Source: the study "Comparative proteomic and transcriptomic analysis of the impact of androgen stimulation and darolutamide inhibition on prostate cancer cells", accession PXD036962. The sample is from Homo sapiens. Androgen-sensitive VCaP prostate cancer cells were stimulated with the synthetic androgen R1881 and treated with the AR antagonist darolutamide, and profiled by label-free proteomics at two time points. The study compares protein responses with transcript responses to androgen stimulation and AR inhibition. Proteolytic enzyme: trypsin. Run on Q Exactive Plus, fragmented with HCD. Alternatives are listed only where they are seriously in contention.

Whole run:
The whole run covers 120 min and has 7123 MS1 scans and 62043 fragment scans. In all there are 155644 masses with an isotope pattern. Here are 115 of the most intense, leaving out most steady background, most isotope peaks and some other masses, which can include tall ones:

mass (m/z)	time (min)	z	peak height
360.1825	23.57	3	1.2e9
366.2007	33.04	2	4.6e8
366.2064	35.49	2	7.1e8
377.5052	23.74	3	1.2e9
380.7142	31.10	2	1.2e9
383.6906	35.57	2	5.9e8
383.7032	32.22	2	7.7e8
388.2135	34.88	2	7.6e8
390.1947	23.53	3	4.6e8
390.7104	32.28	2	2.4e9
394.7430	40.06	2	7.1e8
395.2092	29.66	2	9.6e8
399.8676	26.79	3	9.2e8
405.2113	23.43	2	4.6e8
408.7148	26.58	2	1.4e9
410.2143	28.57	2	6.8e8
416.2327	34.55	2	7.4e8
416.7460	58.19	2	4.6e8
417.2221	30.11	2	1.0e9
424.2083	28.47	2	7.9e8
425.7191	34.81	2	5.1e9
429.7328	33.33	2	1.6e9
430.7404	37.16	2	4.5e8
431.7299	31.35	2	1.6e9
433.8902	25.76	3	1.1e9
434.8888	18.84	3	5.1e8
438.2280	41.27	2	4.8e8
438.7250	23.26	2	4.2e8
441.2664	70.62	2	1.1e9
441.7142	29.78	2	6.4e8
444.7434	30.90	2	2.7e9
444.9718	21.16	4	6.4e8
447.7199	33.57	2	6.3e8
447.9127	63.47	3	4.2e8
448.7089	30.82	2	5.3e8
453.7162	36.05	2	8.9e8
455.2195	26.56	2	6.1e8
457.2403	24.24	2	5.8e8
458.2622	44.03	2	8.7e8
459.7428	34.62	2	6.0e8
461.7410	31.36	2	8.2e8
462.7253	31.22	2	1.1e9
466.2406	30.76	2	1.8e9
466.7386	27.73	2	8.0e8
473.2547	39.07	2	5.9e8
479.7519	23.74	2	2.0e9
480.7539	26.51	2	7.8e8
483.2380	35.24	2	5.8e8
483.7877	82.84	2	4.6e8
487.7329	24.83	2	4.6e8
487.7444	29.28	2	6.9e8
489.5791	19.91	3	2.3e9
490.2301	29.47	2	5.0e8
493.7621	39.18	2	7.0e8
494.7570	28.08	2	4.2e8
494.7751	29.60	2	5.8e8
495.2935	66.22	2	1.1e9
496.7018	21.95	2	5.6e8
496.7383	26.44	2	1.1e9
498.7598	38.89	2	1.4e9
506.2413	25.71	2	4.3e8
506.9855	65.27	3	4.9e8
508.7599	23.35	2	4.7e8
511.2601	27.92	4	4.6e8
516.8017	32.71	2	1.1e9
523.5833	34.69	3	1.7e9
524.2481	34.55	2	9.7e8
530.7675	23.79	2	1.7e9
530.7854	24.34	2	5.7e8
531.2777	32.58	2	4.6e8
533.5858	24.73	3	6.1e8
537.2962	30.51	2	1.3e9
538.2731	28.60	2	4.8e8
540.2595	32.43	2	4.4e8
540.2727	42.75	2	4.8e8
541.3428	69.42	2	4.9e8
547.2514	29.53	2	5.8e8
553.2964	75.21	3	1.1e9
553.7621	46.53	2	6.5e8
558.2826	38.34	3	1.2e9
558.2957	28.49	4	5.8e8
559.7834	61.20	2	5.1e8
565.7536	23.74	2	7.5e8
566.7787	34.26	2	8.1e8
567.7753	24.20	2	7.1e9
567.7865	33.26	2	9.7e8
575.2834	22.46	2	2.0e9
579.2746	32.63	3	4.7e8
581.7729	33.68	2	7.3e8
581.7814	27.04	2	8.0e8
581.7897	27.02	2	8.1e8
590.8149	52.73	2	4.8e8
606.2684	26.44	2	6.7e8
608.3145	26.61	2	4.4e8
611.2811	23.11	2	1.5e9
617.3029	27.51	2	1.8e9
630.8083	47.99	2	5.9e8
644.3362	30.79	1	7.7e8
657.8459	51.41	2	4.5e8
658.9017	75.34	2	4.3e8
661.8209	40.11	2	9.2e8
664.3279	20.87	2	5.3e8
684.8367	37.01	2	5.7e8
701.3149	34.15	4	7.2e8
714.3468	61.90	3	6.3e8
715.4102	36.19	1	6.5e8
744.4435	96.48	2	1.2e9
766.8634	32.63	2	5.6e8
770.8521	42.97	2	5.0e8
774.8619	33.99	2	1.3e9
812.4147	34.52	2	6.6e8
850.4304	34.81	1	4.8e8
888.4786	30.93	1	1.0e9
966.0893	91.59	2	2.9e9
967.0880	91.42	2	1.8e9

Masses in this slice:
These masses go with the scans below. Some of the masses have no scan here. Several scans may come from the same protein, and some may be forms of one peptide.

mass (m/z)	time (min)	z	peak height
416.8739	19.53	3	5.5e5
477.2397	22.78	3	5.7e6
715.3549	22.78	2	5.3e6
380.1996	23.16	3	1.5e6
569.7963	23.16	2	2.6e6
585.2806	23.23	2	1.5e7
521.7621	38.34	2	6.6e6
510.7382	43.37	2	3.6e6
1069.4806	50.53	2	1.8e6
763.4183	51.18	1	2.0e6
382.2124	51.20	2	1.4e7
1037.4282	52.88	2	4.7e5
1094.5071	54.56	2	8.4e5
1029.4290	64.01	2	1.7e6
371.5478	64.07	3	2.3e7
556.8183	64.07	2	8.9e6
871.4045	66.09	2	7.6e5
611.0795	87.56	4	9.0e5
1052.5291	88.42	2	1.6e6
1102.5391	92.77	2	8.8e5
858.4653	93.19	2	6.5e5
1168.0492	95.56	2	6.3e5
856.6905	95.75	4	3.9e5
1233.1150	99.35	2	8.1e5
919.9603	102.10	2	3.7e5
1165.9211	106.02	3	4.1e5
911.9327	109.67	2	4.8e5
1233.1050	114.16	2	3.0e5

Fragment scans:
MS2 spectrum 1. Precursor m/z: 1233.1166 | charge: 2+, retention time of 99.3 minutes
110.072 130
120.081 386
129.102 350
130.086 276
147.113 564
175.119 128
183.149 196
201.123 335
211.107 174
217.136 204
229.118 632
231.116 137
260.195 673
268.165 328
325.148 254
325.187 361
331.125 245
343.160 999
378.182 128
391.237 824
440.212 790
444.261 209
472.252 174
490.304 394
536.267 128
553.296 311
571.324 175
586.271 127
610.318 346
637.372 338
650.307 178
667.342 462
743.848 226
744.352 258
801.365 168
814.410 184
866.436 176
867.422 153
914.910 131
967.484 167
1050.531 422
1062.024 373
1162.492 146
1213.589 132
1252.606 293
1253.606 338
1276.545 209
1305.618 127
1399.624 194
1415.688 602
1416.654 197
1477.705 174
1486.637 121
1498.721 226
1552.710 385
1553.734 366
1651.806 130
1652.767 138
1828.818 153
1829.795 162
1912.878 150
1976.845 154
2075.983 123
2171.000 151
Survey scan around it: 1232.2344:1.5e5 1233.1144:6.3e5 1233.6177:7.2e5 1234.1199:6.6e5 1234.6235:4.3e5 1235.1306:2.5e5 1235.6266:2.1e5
Sequences that fit: {"[Formyl]-SINPLGGFVHYGEVTNDFVMLK": "highly likely"}
From: Large ribosomal subunit protein uL3 (RPL3, P39023)
Assigned peaks: 147.113 y1; 260.195 y2; 391.237 y3; 490.304 y4; 637.372 y5; 866.436 y7; 967.484 y8; 1252.606 y11; 1415.688 y12; 1651.806 y14; 1062.024 y19++; 229.118 b2; 343.160 b3; 440.212 b4; 553.296 b5; 610.318 b6; 667.342 b7; 814.410 b8; 1050.531 b10; 1213.589 b11; 1498.721 b14; 1828.818 b17; 129.102 y1-H2O; 130.086 y1-NH3; 211.107 b2-H2O; 325.148 b3-H2O; 536.267 b5-NH3; 650.307 b7-NH3; 1253.606 b12-NH3; 201.123 a2; 231.116 internal VM; 268.165 internal PLG; 325.187 internal INP; 331.125 internal TND; 378.182 internal FVM; 472.252 internal PLGGF; 571.324 internal PLGGFV; 110.072 H immonium; 120.081 F immonium

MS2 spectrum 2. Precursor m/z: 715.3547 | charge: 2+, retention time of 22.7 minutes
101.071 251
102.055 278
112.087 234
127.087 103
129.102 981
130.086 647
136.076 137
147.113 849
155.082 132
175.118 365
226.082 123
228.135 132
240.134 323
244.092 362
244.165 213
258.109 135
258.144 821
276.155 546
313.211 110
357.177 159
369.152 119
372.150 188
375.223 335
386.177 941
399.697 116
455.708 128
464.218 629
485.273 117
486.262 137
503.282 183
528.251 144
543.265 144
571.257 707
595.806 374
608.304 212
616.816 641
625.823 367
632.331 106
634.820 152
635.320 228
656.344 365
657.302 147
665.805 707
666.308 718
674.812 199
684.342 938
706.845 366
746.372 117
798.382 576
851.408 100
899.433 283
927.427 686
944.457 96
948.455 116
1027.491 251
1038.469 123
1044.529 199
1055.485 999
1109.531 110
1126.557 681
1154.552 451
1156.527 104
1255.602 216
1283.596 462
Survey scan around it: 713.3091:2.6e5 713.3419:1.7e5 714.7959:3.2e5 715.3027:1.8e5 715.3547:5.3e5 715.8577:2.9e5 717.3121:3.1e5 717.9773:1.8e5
Sequences that fit: {"RGGDGQINEQVEK": "almost certain"}
From: Peroxisomal membrane protein PEX14 (PEX14, O75381)
Assigned peaks: 147.113 y1; 276.155 y2; 375.223 y3; 503.282 y4; 632.331 y5; 746.372 y6; 1044.529 y9; 386.177 b4; 571.257 b6; 684.342 b7; 798.382 b8; 399.697 b8++; 927.427 b9; 464.218 b9++; 1055.485 b10; 528.251 b10++; 1154.552 b11; 1283.596 b12; 129.102 y1-H2O; 130.086 y1-NH3; 258.144 y2-H2O; 485.273 y4-H2O; 369.152 b4-NH3; 455.708 b9-NH3++; 543.265 a6; 656.344 a7; 899.433 a9; 1027.491 a10; 1126.557 a11; 1255.602 a12; 706.845 precursor-NH3++; 226.082 internal NE-H2O; 228.135 internal IN; 244.092 internal NE; 258.109 internal EQ; 357.177 internal INE; 372.150 internal NEQ; 101.071 Q immonium; 102.055 E immonium; 112.087 R-NH3 immonium

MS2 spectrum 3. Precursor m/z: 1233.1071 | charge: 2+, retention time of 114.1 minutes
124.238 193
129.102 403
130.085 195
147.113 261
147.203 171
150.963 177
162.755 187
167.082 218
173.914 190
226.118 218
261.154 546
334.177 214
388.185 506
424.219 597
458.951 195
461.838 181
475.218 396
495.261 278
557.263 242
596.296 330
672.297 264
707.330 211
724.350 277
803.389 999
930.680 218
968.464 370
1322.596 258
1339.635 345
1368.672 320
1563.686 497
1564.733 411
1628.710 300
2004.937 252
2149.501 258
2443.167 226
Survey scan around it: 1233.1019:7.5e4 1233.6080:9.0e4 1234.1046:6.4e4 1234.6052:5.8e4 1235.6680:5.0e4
Sequences that fit: {"[Gln->pyro-Glu]-QYLSTNLVSHIEEMLQTAYNK": "almost certain"}
From: General transcription factor IIH subunit 1 (GTF2H1, P32780)
Assigned peaks: 147.113 y1; 261.154 y2; 424.219 y3; 495.261 y4; 596.296 y5; 724.350 y6; 1339.635 y11; 388.185 b3; 475.218 b4; 803.389 b7; 1368.672 b12; 129.102 y1-H2O; 130.085 y1-NH3; 707.330 y6-NH3; 672.297 b6-H2O

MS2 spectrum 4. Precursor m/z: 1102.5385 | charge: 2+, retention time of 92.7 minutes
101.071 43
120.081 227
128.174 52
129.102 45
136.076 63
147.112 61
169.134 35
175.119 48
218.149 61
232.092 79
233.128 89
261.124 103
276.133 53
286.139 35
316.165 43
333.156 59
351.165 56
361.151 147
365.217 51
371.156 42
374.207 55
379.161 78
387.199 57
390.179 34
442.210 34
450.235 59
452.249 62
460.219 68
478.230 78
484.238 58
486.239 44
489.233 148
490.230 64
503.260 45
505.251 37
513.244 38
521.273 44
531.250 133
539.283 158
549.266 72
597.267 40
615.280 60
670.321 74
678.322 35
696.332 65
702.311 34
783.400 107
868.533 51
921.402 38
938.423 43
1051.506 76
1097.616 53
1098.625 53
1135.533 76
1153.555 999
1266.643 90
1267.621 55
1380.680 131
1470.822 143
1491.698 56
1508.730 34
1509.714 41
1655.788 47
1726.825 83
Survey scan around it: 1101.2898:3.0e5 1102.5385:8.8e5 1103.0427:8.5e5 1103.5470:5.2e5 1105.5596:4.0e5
Sequences that fit: {"SGSFVAFQNIPGSELMSSFAK": "almost certain"}
From: Lamina-associated polypeptide 2, isoform alpha (TMPO, P42166)
Assigned peaks: 147.112 y1; 218.149 y2; 365.217 y3; 452.249 y4; 539.283 y5; 670.321 y6; 783.400 y7; 1153.555 y11; 1266.643 y12; 1380.680 y13; 1508.730 y14; 1655.788 y15; 1726.825 y16; 232.092 b3; 379.161 b4; 478.230 b5; 549.266 b6; 696.332 b7; 938.423 b9; 1051.506 b10; 129.102 y1-H2O; 521.273 y5-H2O; 1135.533 y11-H2O; 1491.698 y14-NH3; 361.151 b4-H2O; 460.219 b5-H2O; 531.250 b6-H2O; 678.322 b7-H2O; 921.402 b9-NH3; 351.165 a4; 450.235 a5; 276.133 internal FQ; 371.156 internal PGSE; 484.238 internal PGSEL; 503.260 internal FQNI; 615.280 internal PGSELM; 101.071 Q immonium; 120.081 F immonium

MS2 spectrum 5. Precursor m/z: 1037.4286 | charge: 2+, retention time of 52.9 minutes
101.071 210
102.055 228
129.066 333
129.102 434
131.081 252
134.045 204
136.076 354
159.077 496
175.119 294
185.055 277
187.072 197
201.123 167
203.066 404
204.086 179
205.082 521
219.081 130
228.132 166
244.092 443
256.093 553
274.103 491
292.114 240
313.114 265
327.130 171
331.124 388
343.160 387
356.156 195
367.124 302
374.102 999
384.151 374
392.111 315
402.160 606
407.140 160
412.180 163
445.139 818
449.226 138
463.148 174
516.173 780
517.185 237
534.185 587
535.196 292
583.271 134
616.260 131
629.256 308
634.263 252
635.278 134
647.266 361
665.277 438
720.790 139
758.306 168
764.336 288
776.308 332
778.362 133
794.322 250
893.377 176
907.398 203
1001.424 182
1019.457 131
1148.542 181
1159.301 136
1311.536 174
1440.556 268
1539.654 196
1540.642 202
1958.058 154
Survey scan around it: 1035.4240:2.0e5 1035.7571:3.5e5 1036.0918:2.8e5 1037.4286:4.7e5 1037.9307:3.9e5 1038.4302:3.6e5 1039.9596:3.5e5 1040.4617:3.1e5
Sequences that fit: {"EDM[Oxidation]AALEKDYEEVGADSAD": "almost certain"}
From: Tubulin alpha-1C chain (TUBA1C, Q9BQE3)
Assigned peaks: 134.045 y1; 205.082 y2; 292.114 y3; 407.140 y4; 535.196 y6; 634.263 y7; 1540.642 y14; 392.111 b3; 463.148 b4; 534.185 b5; 647.266 b6; 776.308 b7; 1311.536 b11; 1440.556 b12; 720.790 b12++; 1539.654 b13; 187.072 y2-H2O; 274.103 y3-H2O; 517.185 y6-H2O; 616.260 y7-H2O; 374.102 b3-H2O; 445.139 b4-H2O; 516.173 b5-H2O; 583.271 b6-CH4SO; 629.256 b6-H2O; 758.306 b7-H2O; 1001.424 b9-H2O; 102.055 a1; 101.071 internal GA-CO; 129.066 internal GA; 131.081 internal SA-CO; 159.077 internal SA; 185.055 internal DS-H2O; 203.066 internal DS; 219.081 internal M[Oxidation]A; 228.132 internal VGA; 244.092 internal GAD; 331.124 internal GADS; 343.160 internal VGAD; 136.076 Y immonium

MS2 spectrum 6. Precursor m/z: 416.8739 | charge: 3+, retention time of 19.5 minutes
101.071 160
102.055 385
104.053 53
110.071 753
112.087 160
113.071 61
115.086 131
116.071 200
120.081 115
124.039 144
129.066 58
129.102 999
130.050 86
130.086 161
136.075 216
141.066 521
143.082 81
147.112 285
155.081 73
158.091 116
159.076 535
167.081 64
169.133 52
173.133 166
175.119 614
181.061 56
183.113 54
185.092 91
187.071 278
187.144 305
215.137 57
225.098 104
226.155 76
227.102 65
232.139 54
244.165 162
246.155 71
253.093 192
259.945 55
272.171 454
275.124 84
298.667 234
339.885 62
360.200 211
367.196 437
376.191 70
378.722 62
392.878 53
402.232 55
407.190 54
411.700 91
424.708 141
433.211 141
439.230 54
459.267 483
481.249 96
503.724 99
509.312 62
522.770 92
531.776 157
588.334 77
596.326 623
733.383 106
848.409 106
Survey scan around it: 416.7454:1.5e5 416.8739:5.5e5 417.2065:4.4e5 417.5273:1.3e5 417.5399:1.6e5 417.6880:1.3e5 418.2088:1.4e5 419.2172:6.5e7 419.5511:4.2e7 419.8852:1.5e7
Sequences that fit: {"GETLN[Deamidated]HHVNAR": "almost certain"}
From: Retinol dehydrogenase 13 (RDH13, Q8NBN7)
Assigned peaks: 175.119 y1; 246.155 y2; 360.200 y3; 459.267 y4; 596.326 y5; 298.667 y5++; 733.383 y6; 367.196 y6++; 848.409 y7; 424.708 y7++; 481.249 y8++; 531.776 y9++; 187.071 b2; 158.091 y1-NH3; 522.770 y9-H2O++; 159.076 a2; 187.144 internal TL-CO; 215.137 internal TL; 225.098 internal N[Deamidated]H-CO; 253.093 internal N[Deamidated]H; 275.124 internal HH; 102.055 E immonium; 110.071 H immonium; 112.087 R-NH3 immonium

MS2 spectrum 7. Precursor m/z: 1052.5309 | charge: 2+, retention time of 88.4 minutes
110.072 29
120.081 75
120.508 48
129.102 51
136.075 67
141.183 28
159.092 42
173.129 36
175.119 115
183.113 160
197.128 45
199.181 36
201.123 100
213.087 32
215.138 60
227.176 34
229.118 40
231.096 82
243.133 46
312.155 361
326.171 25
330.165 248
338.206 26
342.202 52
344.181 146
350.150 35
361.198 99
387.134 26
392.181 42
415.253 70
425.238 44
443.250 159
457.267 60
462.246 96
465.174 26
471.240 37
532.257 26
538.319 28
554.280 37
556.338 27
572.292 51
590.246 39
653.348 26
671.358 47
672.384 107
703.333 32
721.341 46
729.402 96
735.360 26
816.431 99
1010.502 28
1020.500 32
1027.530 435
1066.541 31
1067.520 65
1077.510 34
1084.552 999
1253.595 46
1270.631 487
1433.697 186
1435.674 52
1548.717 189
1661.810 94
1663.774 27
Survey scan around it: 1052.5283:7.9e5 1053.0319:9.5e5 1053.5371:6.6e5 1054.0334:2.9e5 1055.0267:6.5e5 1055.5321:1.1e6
Sequences that fit: {"VTEILDYWGPNSGPLTWR": "almost certain"}
From: Conserved oligomeric Golgi complex subunit 4 (COG4, Q9H9E3)
Assigned peaks: 175.119 y1; 361.198 y2; 462.246 y3; 672.384 y5; 729.402 y6; 816.431 y7; 1027.530 y9; 1084.552 y10; 1270.631 y11; 1433.697 y12; 1548.717 y13; 1661.810 y14; 201.123 b2; 330.165 b3; 443.250 b4; 556.338 b5; 671.358 b6; 1020.500 b8; 1010.502 y9-NH3; 1066.541 y10-H2O; 1067.520 y10-NH3; 1253.595 y11-NH3; 183.113 b2-H2O; 312.155 b3-H2O; 425.238 b4-H2O; 538.319 b5-H2O; 653.348 b6-H2O; 173.129 a2; 415.253 a4; 197.128 internal LT-H2O; 199.181 internal IL-CO; 213.087 internal TE-H2O; 215.138 internal LT; 227.176 internal IL; 229.118 internal LD; 231.096 internal TE; 243.133 internal EI; 326.171 internal TEI-H2O; 342.202 internal ILD; 344.181 internal TEI; 350.150 internal YW; 392.181 internal LDY; 457.267 internal TEIL; 465.174 internal DYW; 136.075 Y immonium; 159.092 W immonium

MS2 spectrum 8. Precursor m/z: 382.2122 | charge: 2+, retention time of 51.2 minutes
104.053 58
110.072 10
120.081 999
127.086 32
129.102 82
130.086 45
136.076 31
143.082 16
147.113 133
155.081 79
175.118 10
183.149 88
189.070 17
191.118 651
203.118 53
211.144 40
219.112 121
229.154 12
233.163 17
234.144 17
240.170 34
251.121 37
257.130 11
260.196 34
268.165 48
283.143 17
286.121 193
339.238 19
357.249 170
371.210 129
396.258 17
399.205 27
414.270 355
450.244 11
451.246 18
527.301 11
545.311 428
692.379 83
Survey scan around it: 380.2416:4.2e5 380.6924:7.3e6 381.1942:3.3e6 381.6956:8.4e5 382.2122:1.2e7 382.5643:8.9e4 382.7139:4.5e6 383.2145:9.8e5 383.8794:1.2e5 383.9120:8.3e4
Sequences that fit: {"AFMGPLK": "almost certain"}
From: Large ribosomal subunit protein uL3 (RPL3, P39023)
Assigned peaks: 147.113 y1; 260.196 y2; 357.249 y3; 414.270 y4; 545.311 y5; 692.379 y6; 219.112 b2; 129.102 y1-H2O; 130.086 y1-NH3; 339.238 y3-H2O; 396.258 y4-H2O; 191.118 a2; 127.086 internal GP-CO; 155.081 internal GP; 183.149 internal PL-CO; 189.070 internal MG; 211.144 internal PL; 268.165 internal GPL; 286.121 internal MGP; 399.205 internal MGPL; 104.053 M immonium; 120.081 F immonium

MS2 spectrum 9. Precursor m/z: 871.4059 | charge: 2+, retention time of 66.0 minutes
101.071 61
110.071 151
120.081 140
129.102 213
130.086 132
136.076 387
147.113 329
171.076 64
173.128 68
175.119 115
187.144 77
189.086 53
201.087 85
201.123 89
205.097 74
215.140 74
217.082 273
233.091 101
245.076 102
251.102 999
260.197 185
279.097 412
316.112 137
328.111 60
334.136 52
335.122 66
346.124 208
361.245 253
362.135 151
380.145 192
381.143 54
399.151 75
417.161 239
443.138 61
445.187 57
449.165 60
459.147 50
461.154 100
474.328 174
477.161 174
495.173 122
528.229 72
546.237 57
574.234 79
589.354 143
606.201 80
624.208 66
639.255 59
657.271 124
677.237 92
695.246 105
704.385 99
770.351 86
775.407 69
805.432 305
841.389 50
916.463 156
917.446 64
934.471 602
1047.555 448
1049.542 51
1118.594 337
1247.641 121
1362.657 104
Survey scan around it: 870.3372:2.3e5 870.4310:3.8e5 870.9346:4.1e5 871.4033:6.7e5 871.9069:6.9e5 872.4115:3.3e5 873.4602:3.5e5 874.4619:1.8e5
Sequences that fit: {"N[Deamidated]YTDEAIETDDLTIK": "almost certain"}
From: Proteasome subunit alpha type-7 (PSMA7, O14818)
Assigned peaks: 147.113 y1; 260.197 y2; 361.245 y3; 474.328 y4; 589.354 y5; 704.385 y6; 805.432 y7; 934.471 y8; 1047.555 y9; 1118.594 y10; 1247.641 y11; 1362.657 y12; 279.097 b2; 380.145 b3; 495.173 b4; 624.208 b5; 695.246 b6; 129.102 y1-H2O; 130.086 y1-NH3; 916.463 y8-H2O; 917.446 y8-NH3; 362.135 b3-H2O; 477.161 b4-H2O; 606.201 b5-H2O; 677.237 b6-H2O; 251.102 a2; 187.144 internal LT-CO; 189.086 internal TD-CO; 201.087 internal EA; 215.140 internal LT; 217.082 internal TD; 245.076 internal DE; 316.112 internal DEA; 328.111 internal TDE-H2O; 346.124 internal TDE; 417.161 internal TDEA; 461.154 internal ETDD; 136.076 Y immonium

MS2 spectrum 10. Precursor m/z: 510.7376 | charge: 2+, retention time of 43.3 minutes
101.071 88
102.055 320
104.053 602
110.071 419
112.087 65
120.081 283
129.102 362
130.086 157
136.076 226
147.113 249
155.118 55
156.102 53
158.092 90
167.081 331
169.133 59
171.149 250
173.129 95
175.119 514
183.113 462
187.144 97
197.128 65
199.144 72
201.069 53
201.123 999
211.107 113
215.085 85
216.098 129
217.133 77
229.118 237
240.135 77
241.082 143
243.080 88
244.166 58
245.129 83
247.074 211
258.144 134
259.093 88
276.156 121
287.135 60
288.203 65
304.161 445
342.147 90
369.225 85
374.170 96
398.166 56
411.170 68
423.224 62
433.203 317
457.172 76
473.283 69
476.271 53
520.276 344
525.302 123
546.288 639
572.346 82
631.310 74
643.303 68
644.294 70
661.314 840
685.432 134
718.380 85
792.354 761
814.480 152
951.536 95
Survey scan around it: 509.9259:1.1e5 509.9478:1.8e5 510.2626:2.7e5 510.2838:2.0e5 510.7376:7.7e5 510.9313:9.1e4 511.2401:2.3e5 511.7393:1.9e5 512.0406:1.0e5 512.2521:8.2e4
Sequences that fit: {"EVMDLEER": "almost certain"}
From: Mitogen-activated protein kinase 8 (MAPK8, P45983)
Assigned peaks: 175.119 y1; 304.161 y2; 433.203 y3; 546.288 y4; 661.314 y5; 792.354 y6; 229.118 b2; 158.092 y1-NH3; 287.135 y2-NH3; 643.303 y5-H2O; 211.107 b2-H2O; 342.147 b3-H2O; 457.172 b4-H2O; 102.055 a1; 201.123 a2; 241.082 internal EE-H2O; 247.074 internal MD; 259.093 internal EE; 104.053 M immonium; 112.087 R-NH3 immonium
Likely interfering peptide: VVSQYHELVVQAR (3+), giving 199.144 b2; 473.283 y4; 572.346 y5; 685.432 y6; 814.480 y7; 951.536 y8

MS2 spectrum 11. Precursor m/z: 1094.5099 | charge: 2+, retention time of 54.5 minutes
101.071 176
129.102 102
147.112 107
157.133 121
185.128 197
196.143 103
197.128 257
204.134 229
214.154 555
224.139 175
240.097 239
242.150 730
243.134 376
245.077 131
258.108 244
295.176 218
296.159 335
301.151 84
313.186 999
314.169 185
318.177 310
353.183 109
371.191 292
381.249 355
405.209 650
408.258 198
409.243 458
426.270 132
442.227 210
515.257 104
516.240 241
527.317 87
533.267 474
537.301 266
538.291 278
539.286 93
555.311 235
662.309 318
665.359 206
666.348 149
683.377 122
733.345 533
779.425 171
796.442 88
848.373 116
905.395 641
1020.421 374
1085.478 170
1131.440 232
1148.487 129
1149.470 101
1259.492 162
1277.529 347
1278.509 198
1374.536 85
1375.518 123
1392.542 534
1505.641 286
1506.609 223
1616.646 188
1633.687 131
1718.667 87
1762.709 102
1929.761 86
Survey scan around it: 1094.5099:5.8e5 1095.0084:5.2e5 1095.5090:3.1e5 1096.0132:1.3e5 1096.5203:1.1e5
Sequences that fit: {"QLALEQLDEQDGDAEQSNGK": "almost certain"}
From: Ubiquitin carboxyl-terminal hydrolase 48 (USP48, Q86UV5)
Assigned peaks: 147.112 y1; 204.134 y2; 318.177 y3; 405.209 y4; 533.267 y5; 662.309 y6; 733.345 y7; 848.373 y8; 905.395 y9; 1020.421 y10; 1148.487 y11; 1277.529 y12; 1392.542 y13; 1505.641 y14; 1633.687 y15; 242.150 b2; 313.186 b3; 426.270 b4; 555.311 b5; 683.377 b6; 129.102 y1-H2O; 301.151 y3-NH3; 515.257 y5-H2O; 516.240 y5-NH3; 1374.536 y13-H2O; 1375.518 y13-NH3; 224.139 b2-H2O; 295.176 b3-H2O; 296.159 b3-NH3; 408.258 b4-H2O; 409.243 b4-NH3; 537.301 b5-H2O; 538.291 b5-NH3; 665.359 b6-H2O; 666.348 b6-NH3; 779.425 b7-NH3; 101.071 a1; 214.154 a2; 527.317 a5; 157.133 internal LA-CO; 185.128 internal LA; 240.097 internal EQ-H2O; 243.134 internal LE; 245.077 internal DE; 258.108 internal EQ; 314.169 internal ALE; 353.183 internal LEQ-H2O; 371.191 internal LEQ; 442.227 internal ALEQ

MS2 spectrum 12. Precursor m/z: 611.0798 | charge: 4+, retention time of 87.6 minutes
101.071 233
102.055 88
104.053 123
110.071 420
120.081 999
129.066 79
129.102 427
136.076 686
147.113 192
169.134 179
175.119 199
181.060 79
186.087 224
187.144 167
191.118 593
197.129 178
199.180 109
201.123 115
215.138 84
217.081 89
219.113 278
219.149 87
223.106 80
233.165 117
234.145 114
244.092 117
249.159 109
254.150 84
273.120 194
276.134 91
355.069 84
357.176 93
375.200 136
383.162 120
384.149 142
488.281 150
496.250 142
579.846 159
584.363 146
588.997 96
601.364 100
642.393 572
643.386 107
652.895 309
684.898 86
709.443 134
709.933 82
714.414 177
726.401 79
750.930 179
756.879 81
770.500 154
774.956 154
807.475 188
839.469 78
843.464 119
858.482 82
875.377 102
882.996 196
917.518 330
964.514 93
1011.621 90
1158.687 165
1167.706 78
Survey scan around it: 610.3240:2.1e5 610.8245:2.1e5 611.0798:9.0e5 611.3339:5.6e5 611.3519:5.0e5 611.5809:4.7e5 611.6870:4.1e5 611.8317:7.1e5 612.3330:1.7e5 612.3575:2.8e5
Sequences that fit: {"QSGQIYSEMIHNLLRPVLQSK": "almost certain"}
From: Protein FAM135A (FAM135A, Q9P2D6)
Assigned peaks: 147.113 y1; 234.145 y2; 1167.706 y10; 584.363 y10++; 652.895 y11++; 709.443 y12++; 774.956 y13++; 839.469 y14++; 882.996 y15++; 588.997 y15+++; 964.514 y16++; 273.120 b3; 129.102 y1-H2O; 383.162 b4-H2O; 384.149 b4-NH3; 496.250 b5-H2O; 875.377 b8-H2O; 101.071 a1; 102.055 E immonium; 104.053 M immonium; 110.071 H immonium; 136.076 Y immonium
Likely interfering peptide: KLWAYLTINQLLAER (3+), giving 175.119 y1; 375.200 y3; 488.281 y4; 601.364 y5; 843.464 y7

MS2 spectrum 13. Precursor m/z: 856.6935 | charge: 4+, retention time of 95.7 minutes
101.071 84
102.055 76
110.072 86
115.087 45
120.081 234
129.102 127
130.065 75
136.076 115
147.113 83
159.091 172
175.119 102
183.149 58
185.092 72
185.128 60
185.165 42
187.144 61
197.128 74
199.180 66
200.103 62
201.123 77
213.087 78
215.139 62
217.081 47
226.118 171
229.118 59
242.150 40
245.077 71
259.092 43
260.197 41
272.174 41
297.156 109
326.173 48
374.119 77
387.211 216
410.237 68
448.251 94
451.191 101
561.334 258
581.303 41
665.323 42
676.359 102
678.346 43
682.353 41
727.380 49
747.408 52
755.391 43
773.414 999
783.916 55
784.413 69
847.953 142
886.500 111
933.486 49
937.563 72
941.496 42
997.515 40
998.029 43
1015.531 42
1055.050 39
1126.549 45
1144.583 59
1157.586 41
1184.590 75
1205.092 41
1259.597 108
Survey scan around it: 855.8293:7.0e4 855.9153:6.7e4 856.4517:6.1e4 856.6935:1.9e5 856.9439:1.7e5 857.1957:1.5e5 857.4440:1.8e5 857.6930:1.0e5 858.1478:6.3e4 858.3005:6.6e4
Sequences that fit: {"GNPQAITPEPFHHVVLQWLDEELPDLSVSR": "highly likely"}
From: Methionine--tRNA ligase, mitochondrial (MARS2, Q96GW9)
Assigned peaks: 175.119 y1; 448.251 y4; 561.334 y5; 676.359 y6; 773.414 y7; 387.211 y7++; 886.500 y8; 1015.531 y9; 1144.583 y10; 1259.597 y11; 581.303 b6; 682.353 b7; 933.486 b17++; 1205.092 b21++; 678.346 y12-NH3++; 451.191 b5-NH3; 665.323 b7-NH3; 185.092 internal PD-CO; 185.128 internal AI; 187.144 internal IT-CO; 197.128 internal IT-H2O; 200.103 internal QA; 201.123 internal LS; 213.087 internal PD; 215.139 internal IT; 217.081 internal DE-CO; 226.118 internal PQ; 229.118 internal LD; 242.150 internal LQ; 245.077 internal DE; 259.092 internal EE; 297.156 internal PQA; 326.173 internal LPD; 374.119 internal DEE; 410.237 internal PQAI; 101.071 Q immonium; 102.055 E immonium; 110.072 H immonium; 120.081 F immonium; 159.091 W immonium

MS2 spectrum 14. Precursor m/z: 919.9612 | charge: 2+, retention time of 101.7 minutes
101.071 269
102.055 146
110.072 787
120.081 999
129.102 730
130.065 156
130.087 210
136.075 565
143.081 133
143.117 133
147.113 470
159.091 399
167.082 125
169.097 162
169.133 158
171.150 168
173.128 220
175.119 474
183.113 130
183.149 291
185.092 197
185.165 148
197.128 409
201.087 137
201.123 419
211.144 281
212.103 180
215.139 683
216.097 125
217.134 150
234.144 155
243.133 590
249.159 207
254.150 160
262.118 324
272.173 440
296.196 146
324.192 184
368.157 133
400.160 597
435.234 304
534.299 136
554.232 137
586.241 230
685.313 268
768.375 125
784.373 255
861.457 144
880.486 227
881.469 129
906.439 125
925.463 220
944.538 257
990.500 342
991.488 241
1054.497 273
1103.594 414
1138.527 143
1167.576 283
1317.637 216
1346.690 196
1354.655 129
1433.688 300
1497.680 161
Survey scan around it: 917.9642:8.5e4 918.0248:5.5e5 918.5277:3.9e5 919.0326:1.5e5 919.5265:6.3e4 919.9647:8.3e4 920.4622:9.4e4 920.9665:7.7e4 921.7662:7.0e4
Sequences that fit: {"EIVSGWLEM[Oxidation]LMVYPR": "about even", "EIVSGWLEMLM[Oxidation]VYPR": "about even"}
Too few site-determining ions to place the modification firmly.
From: Myosin phosphatase Rho-interacting protein (MPRIP, Q6WCQ1)
Assigned peaks under the best match: 175.119 y1; 272.173 y2; 435.234 y3; 534.299 y4; 925.463 y7; 1054.497 y8; 1167.576 y9; 243.133 b2; 861.457 y7-CH4SO; 990.500 y8-CH4SO; 1103.594 y9-CH4SO; 1346.690 y11-CH4SO; 324.192 b3-H2O; 102.055 a1; 215.139 a2; 136.075 Y immonium; 159.091 W immonium

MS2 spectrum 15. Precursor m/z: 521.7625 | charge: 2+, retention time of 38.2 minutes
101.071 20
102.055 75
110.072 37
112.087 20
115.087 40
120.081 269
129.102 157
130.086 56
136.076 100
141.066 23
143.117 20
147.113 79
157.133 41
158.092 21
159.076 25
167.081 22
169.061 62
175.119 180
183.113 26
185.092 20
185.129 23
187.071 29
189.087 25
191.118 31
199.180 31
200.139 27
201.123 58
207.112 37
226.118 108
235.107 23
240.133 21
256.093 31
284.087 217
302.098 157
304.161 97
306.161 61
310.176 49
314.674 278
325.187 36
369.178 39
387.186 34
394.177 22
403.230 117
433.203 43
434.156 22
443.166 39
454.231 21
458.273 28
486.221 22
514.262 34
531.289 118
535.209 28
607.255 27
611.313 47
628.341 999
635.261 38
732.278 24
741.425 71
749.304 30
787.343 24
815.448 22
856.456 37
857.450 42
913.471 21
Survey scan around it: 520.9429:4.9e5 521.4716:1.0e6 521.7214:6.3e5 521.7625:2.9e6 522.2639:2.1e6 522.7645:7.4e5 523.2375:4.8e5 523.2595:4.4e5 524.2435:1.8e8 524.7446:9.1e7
Sequences that fit: {"EGDLPQVER": "almost certain"}
From: Conserved oligomeric Golgi complex subunit 4 (COG4, Q9H9E3)
Assigned peaks: 175.119 y1; 304.161 y2; 403.230 y3; 531.289 y4; 628.341 y5; 314.674 y5++; 741.425 y6; 856.456 y7; 913.471 y8; 187.071 b2; 302.098 b3; 158.092 y1-NH3; 514.262 y4-NH3; 611.313 y5-NH3; 306.161 y5-NH3++; 169.061 b2-H2O; 284.087 b3-H2O; 102.055 a1; 159.076 a2; 226.118 internal PQ; 325.187 internal PQV; 454.231 internal DLPQ; 101.071 Q immonium; 112.087 R-NH3 immonium

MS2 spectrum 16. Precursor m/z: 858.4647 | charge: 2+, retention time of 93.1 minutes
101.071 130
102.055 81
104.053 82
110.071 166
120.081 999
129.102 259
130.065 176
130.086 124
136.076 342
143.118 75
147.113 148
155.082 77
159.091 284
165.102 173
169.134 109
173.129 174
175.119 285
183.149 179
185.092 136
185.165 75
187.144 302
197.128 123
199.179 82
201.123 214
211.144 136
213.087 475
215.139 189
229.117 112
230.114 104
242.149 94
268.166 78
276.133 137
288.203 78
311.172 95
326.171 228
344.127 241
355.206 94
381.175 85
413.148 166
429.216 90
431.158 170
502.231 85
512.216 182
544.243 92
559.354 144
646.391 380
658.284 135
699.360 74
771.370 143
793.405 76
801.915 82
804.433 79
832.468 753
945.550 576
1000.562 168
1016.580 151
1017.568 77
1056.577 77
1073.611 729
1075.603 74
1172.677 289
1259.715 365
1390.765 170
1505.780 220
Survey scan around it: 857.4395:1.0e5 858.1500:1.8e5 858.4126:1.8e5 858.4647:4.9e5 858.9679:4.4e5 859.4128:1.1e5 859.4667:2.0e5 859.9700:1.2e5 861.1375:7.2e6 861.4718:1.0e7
Sequences that fit: {"IPDMSVQLWSSALLR": "almost certain"}
From: MAU2 chromatid cohesion factor homolog (MAU2, Q9Y6X3)
Assigned peaks: 175.119 y1; 288.203 y2; 559.354 y5; 646.391 y6; 832.468 y7; 945.550 y8; 1073.611 y9; 1172.677 y10; 1259.715 y11; 1505.780 y13; 801.915 y14++; 211.144 b2; 326.171 b3; 544.243 b5; 771.370 b7; 1056.577 y9-NH3; 793.405 y14-NH3++; 183.149 a2; 185.092 internal PD-CO; 213.087 internal PD; 242.149 internal QL; 344.127 internal PDM; 431.158 internal PDMS; 658.284 internal PDMSVQ; 101.071 Q immonium; 104.053 M immonium; 159.091 W immonium

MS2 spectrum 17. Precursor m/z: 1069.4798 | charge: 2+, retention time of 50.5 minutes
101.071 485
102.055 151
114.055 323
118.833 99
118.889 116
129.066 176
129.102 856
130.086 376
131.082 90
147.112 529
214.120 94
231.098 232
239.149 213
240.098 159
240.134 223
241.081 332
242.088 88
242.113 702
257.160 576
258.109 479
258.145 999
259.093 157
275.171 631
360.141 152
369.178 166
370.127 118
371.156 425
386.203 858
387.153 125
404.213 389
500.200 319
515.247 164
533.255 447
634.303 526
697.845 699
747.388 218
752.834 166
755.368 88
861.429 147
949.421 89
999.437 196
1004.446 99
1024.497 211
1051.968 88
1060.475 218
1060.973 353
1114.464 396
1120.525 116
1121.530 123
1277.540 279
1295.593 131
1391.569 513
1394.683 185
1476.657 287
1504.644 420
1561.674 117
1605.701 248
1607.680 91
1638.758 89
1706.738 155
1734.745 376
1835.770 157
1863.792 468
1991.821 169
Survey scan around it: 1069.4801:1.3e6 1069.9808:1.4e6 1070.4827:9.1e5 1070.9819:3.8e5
Sequences that fit: {"[Acetyl]-AQEEEDVRDYNLTEEQK": "almost certain"}
From: Protein archease (ZBTB8OS, Q8IWT0)
Assigned peaks: 147.112 y1; 275.171 y2; 404.213 y3; 533.255 y4; 634.303 y5; 747.388 y6; 861.429 y7; 1024.497 y8; 1394.683 y11; 697.845 y11++; 755.368 y12++; 1638.758 y13; 114.055 b1; 242.113 b2; 371.156 b3; 500.200 b4; 999.437 b8; 1114.464 b9; 1277.540 b10; 1391.569 b11; 1504.644 b12; 752.834 b12++; 1605.701 b13; 1734.745 b14; 1863.792 b15; 129.102 y1-H2O; 130.086 y1-NH3; 257.160 y2-H2O; 258.145 y2-NH3; 386.203 y3-H2O; 515.247 y4-H2O; 1004.446 y16-NH3++; 214.120 a2; 1476.657 a12; 1060.475 precursor-H2O++; 1060.973 precursor-NH3++; 231.098 internal TE; 240.098 internal QE-H2O; 241.081 internal EE-H2O; 258.109 internal QE; 259.093 internal EE; 360.141 internal TEE; 387.153 internal QEE; 101.071 Q immonium; 102.055 E immonium

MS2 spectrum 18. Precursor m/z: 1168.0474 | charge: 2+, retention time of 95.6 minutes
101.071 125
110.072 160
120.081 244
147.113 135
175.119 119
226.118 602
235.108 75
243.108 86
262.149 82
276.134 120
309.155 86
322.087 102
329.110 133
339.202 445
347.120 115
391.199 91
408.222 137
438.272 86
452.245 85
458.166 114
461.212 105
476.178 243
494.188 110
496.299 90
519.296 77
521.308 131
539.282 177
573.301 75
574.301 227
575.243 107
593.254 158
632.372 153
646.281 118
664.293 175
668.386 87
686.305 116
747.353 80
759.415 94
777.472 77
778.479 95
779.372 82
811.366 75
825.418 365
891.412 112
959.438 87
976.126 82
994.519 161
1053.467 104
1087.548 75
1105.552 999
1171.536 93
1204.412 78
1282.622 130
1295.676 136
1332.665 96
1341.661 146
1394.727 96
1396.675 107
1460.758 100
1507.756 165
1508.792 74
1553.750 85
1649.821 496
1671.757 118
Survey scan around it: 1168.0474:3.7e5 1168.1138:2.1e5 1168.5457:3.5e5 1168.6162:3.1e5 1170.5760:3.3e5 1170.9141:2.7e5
Compared with scan 4, the neutral mass is about 131.02 Da heavier. Recurring here: that scan's y1, y4 and y5.
Sequences that fit: {"DSGSFVAFQNIPGSELM[Oxidation]SSFAK": "almost certain"}
From: Lamina-associated polypeptide 2, isoform alpha (TMPO, P42166)
Assigned peaks: 147.113 y1; 452.245 y4; 539.282 y5; 686.305 y6; 1282.622 y12; 1396.675 y13; 347.120 b4; 494.188 b5; 593.254 b6; 664.293 b7; 811.366 b8; 1053.467 b10; 1105.552 y11-CH4SO; 329.110 b4-H2O; 476.178 b5-H2O; 575.243 b6-H2O; 646.281 b7-H2O; 391.199 internal GSFV; 461.212 internal AFQN; 101.071 Q immonium; 120.081 F immonium

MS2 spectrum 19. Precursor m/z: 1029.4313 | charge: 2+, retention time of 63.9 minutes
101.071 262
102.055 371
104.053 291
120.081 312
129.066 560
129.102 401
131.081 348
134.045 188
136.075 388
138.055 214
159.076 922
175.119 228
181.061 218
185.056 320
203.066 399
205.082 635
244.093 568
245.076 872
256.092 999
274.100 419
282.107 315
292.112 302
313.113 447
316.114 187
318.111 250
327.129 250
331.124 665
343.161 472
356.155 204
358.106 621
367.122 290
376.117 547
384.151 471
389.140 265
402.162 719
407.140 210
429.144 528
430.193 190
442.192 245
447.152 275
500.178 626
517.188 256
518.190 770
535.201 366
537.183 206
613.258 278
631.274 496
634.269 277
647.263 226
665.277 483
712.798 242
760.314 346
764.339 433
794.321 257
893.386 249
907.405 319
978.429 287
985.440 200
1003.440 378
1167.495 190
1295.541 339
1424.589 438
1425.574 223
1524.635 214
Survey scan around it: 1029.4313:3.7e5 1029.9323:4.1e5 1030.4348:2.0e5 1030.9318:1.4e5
Relative to scan 5, this peptide measures about 15.99 Da lighter. The peaks in common include scan 5's y1, y2, y3, y4, y6 and y7. Moved by the same mass: scan 5's b3 to 376.117, b4 to 447.152, b5 to 518.190, b6 to 631.274, b7 to 760.314.
Sequences that fit: {"EDMAALEKDYEEVGADSAD": "almost certain"}
From: Tubulin alpha-1C chain (TUBA1C, Q9BQE3)
Assigned peaks: 134.045 y1; 205.082 y2; 292.112 y3; 407.140 y4; 535.201 y6; 634.269 y7; 245.076 b2; 376.117 b3; 447.152 b4; 518.190 b5; 631.274 b6; 760.314 b7; 1003.440 b9; 1295.541 b11; 1424.589 b12; 712.798 b12++; 274.100 y3-H2O; 517.188 y6-H2O; 358.106 b3-H2O; 429.144 b4-H2O; 500.178 b5-H2O; 613.258 b6-H2O; 985.440 b9-H2O; 102.055 a1; 101.071 internal GA-CO; 129.066 internal GA; 131.081 internal SA-CO; 159.076 internal SA; 185.056 internal DS-H2O; 203.066 internal DS; 244.093 internal GAD; 318.111 internal DMA; 331.124 internal GADS; 343.161 internal VGAD; 537.183 internal DYEE; 104.053 M immonium; 136.075 Y immonium

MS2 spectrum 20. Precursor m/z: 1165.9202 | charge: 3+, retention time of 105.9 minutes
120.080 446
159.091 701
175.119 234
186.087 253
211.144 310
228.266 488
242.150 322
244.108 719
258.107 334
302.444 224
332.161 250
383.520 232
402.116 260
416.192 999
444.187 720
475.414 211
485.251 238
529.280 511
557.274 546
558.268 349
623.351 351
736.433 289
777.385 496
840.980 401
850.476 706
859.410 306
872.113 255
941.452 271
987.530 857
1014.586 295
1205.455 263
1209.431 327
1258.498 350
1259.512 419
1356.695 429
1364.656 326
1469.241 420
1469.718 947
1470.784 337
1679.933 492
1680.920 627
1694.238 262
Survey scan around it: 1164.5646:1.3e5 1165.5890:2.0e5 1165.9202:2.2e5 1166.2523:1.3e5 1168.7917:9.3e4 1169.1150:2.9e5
Sequences that fit: {"AEGWLPLSGGQGQSEDSDPLLQQ[Deamidated]IHNITSFIR at M+1": "about even", "AEGWLPLSGGQGQSEDSDPLLQ[Deamidated]QIHNITSFIR at M+1": "about even"}
From: Rabenosyn-5 (RBSN, Q9H1K0)
Assigned peaks under the best match: 175.119 y1; 623.351 y5; 736.433 y6; 850.476 y7; 987.530 y8; 1470.784 y12; 1680.920 y14; 840.980 y14++; 1364.656 y25++; 1469.718 y27++; 258.107 b3; 444.187 b4; 557.274 b5; 416.192 a4; 186.087 internal GQ; 211.144 internal LP; 242.150 internal LQ; 244.108 internal GW; 120.080 F immonium; 159.091 W immonium

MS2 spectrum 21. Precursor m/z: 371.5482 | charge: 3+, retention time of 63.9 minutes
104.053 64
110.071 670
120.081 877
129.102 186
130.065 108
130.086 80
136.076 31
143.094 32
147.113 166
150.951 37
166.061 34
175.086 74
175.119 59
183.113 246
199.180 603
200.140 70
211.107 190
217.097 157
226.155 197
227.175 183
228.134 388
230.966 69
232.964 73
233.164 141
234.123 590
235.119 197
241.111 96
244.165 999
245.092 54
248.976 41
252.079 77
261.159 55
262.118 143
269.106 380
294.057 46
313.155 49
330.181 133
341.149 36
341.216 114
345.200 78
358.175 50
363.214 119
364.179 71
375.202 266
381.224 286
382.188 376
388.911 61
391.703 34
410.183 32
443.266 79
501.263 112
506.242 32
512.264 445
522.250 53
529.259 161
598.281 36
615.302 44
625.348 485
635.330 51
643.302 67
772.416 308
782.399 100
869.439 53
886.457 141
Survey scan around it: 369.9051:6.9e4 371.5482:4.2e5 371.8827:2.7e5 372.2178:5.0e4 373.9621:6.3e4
Sequences that fit: {"ILNFLMHPK": "almost certain"}
From: Protein DEK (DEK, P35659)
Assigned peaks: 147.113 y1; 244.165 y2; 381.224 y3; 512.264 y4; 625.348 y5; 772.416 y6; 886.457 y7; 227.175 b2; 341.216 b3; 129.102 y1-H2O; 130.086 y1-NH3; 226.155 y2-H2O; 363.214 y3-H2O; 869.439 y7-NH3; 199.180 a2; 200.140 internal LN-CO; 228.134 internal LN; 233.164 internal FL-CO; 234.123 internal NF-CO; 235.119 internal HP; 241.111 internal MH-CO; 261.159 internal FL; 262.118 internal NF; 269.106 internal MH; 375.202 internal LNF; 382.188 internal LMH; 506.242 internal NFLM; 529.259 internal FLMH; 104.053 M immonium; 110.071 H immonium; 120.081 F immonium

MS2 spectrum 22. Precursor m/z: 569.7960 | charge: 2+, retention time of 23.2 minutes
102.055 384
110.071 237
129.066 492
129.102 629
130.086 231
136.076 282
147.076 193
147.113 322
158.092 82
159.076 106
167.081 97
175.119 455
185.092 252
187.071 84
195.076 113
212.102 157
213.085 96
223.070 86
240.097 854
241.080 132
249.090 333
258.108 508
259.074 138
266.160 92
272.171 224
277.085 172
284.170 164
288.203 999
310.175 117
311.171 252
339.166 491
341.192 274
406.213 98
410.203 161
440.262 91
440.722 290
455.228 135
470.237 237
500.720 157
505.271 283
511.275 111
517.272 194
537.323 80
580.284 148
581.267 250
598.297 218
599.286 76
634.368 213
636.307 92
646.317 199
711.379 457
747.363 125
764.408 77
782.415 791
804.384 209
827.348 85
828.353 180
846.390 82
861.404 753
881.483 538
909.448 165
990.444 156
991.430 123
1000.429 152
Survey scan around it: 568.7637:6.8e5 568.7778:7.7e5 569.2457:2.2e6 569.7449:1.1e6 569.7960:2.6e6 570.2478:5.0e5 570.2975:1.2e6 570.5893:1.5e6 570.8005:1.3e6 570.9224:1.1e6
Sequences that fit: {"EQVALQEGHK": "almost certain"}
From: Large neutral amino acids transporter small subunit 4 (SLC43A2, Q8N370)
Assigned peaks: 147.113 y1; 284.170 y2; 341.192 y3; 470.237 y4; 598.297 y5; 711.379 y6; 782.415 y7; 881.483 y8; 505.271 y9++; 258.108 b2; 129.102 y1-H2O; 130.086 y1-NH3; 266.160 y2-H2O; 580.284 y5-H2O; 581.267 y5-NH3; 764.408 y7-H2O; 240.097 b2-H2O; 241.080 b2-NH3; 339.166 b3-H2O; 410.203 b4-H2O; 102.055 a1; 159.076 internal EG-CO; 187.071 internal EG; 110.071 H immonium

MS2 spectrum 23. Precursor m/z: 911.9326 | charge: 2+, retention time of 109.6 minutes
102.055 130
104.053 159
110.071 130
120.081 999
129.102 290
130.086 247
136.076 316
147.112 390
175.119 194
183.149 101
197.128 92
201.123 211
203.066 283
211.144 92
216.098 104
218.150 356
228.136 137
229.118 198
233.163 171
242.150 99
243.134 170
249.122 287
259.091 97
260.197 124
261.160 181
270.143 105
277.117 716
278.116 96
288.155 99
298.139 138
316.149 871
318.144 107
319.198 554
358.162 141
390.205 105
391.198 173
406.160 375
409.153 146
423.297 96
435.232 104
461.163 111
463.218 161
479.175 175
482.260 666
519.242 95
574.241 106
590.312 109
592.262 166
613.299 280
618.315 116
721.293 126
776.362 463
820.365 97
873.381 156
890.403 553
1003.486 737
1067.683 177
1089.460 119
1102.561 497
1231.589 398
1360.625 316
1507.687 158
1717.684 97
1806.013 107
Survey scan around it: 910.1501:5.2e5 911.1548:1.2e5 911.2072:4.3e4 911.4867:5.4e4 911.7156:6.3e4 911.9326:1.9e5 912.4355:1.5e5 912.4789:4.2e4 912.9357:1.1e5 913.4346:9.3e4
Sequences that fit: {"SDIFEEVLNYMYTAK": "almost certain"}
From: Zinc finger and BTB domain-containing protein 14 (ZBTB14, O43829)
Assigned peaks: 147.112 y1; 218.150 y2; 319.198 y3; 482.260 y4; 613.299 y5; 776.362 y6; 890.403 y7; 1003.486 y8; 1102.561 y9; 1231.589 y10; 1360.625 y11; 1507.687 y12; 203.066 b2; 316.149 b3; 463.218 b4; 592.262 b5; 721.293 b6; 820.365 b7; 129.102 y1-H2O; 130.086 y1-NH3; 201.123 y2-NH3; 873.381 y7-NH3; 298.139 b3-H2O; 574.241 b5-H2O; 288.155 a3; 229.118 internal DI; 233.163 internal IF-CO; 249.122 internal FE-CO; 259.091 internal EE; 261.160 internal IF; 277.117 internal FE; 358.162 internal EEV; 391.198 internal LNY; 406.160 internal FEE; 409.153 internal NYM; 519.242 internal IFEE; 102.055 E immonium; 104.053 M immonium; 120.081 F immonium; 136.076 Y immonium

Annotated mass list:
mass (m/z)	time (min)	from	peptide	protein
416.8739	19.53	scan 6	GETLN[Deamidated]HHVNAR	RDH13
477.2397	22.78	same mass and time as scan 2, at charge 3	RGGDGQINEQVEK	PEX14
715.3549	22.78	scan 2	RGGDGQINEQVEK	PEX14
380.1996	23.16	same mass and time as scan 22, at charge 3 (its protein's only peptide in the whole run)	EQVALQEGHK	SLC43A2 (rests on one peptide)
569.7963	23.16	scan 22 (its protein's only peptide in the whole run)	EQVALQEGHK	SLC43A2 (rests on one peptide)
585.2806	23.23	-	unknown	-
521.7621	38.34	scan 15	EGDLPQVER	COG4
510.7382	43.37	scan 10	EVMDLEER	MAPK8
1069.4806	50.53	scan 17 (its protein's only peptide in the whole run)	[Acetyl]-AQEEEDVRDYNLTEEQK	ZBTB8OS (rests on one peptide)
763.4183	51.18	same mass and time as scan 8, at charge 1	AFMGPLK	RPL3
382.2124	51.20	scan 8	AFMGPLK	RPL3
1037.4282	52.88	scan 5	EDM[Oxidation]AALEKDYEEVGADSAD	TUBA1C
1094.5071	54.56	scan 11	QLALEQLDEQDGDAEQSNGK	USP48
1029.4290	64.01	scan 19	EDMAALEKDYEEVGADSAD	TUBA1C
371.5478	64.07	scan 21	ILNFLMHPK	DEK
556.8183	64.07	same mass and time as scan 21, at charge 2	ILNFLMHPK	DEK
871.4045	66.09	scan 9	N[Deamidated]YTDEAIETDDLTIK	PSMA7
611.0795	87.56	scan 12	QSGQIYSEMIHNLLRPVLQSK	FAM135A
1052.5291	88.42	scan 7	VTEILDYWGPNSGPLTWR	COG4
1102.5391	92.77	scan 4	SGSFVAFQNIPGSELMSSFAK	TMPO
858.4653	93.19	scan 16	IPDMSVQLWSSALLR	MAU2
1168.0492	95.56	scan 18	DSGSFVAFQNIPGSELM[Oxidation]SSFAK	TMPO
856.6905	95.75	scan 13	GNPQAITPEPFHHVVLQWLDEELPDLSVSR	MARS2
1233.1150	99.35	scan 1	[Formyl]-SINPLGGFVHYGEVTNDFVMLK	RPL3
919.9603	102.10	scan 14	EIVSGWLEM[Oxidation]LMVYPR (site uncertain)	MPRIP
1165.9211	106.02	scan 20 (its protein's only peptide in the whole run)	AEGWLPLSGGQGQSEDSDPLLQQ[Deamidated]IHNITSFIR at M+1 (uncertain)	RBSN (rests on one peptide)
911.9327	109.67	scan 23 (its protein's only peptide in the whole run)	SDIFEEVLNYMYTAK	ZBTB14 (rests on one peptide)
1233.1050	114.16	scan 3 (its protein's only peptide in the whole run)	[Gln->pyro-Glu]-QYLSTNLVSHIEEMLQTAYNK	GTF2H1 (rests on one peptide)

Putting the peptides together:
- Scans 1 and 8: 2 peptides of Large ribosomal subunit protein uL3 (RPL3, P39023). These scans cover residues 313-334 and 387-393 of its 403 residues.
- Scans 4 and 18: 2 peptides of Lamina-associated polypeptide 2, isoform alpha (TMPO, P42166). These scans cover residues 441-462 of its 694 residues.
- Scans 7 and 15: 2 peptides of Conserved oligomeric Golgi complex subunit 4 (COG4, Q9H9E3). These scans cover residues 209-217 and 742-759 of its 785 residues.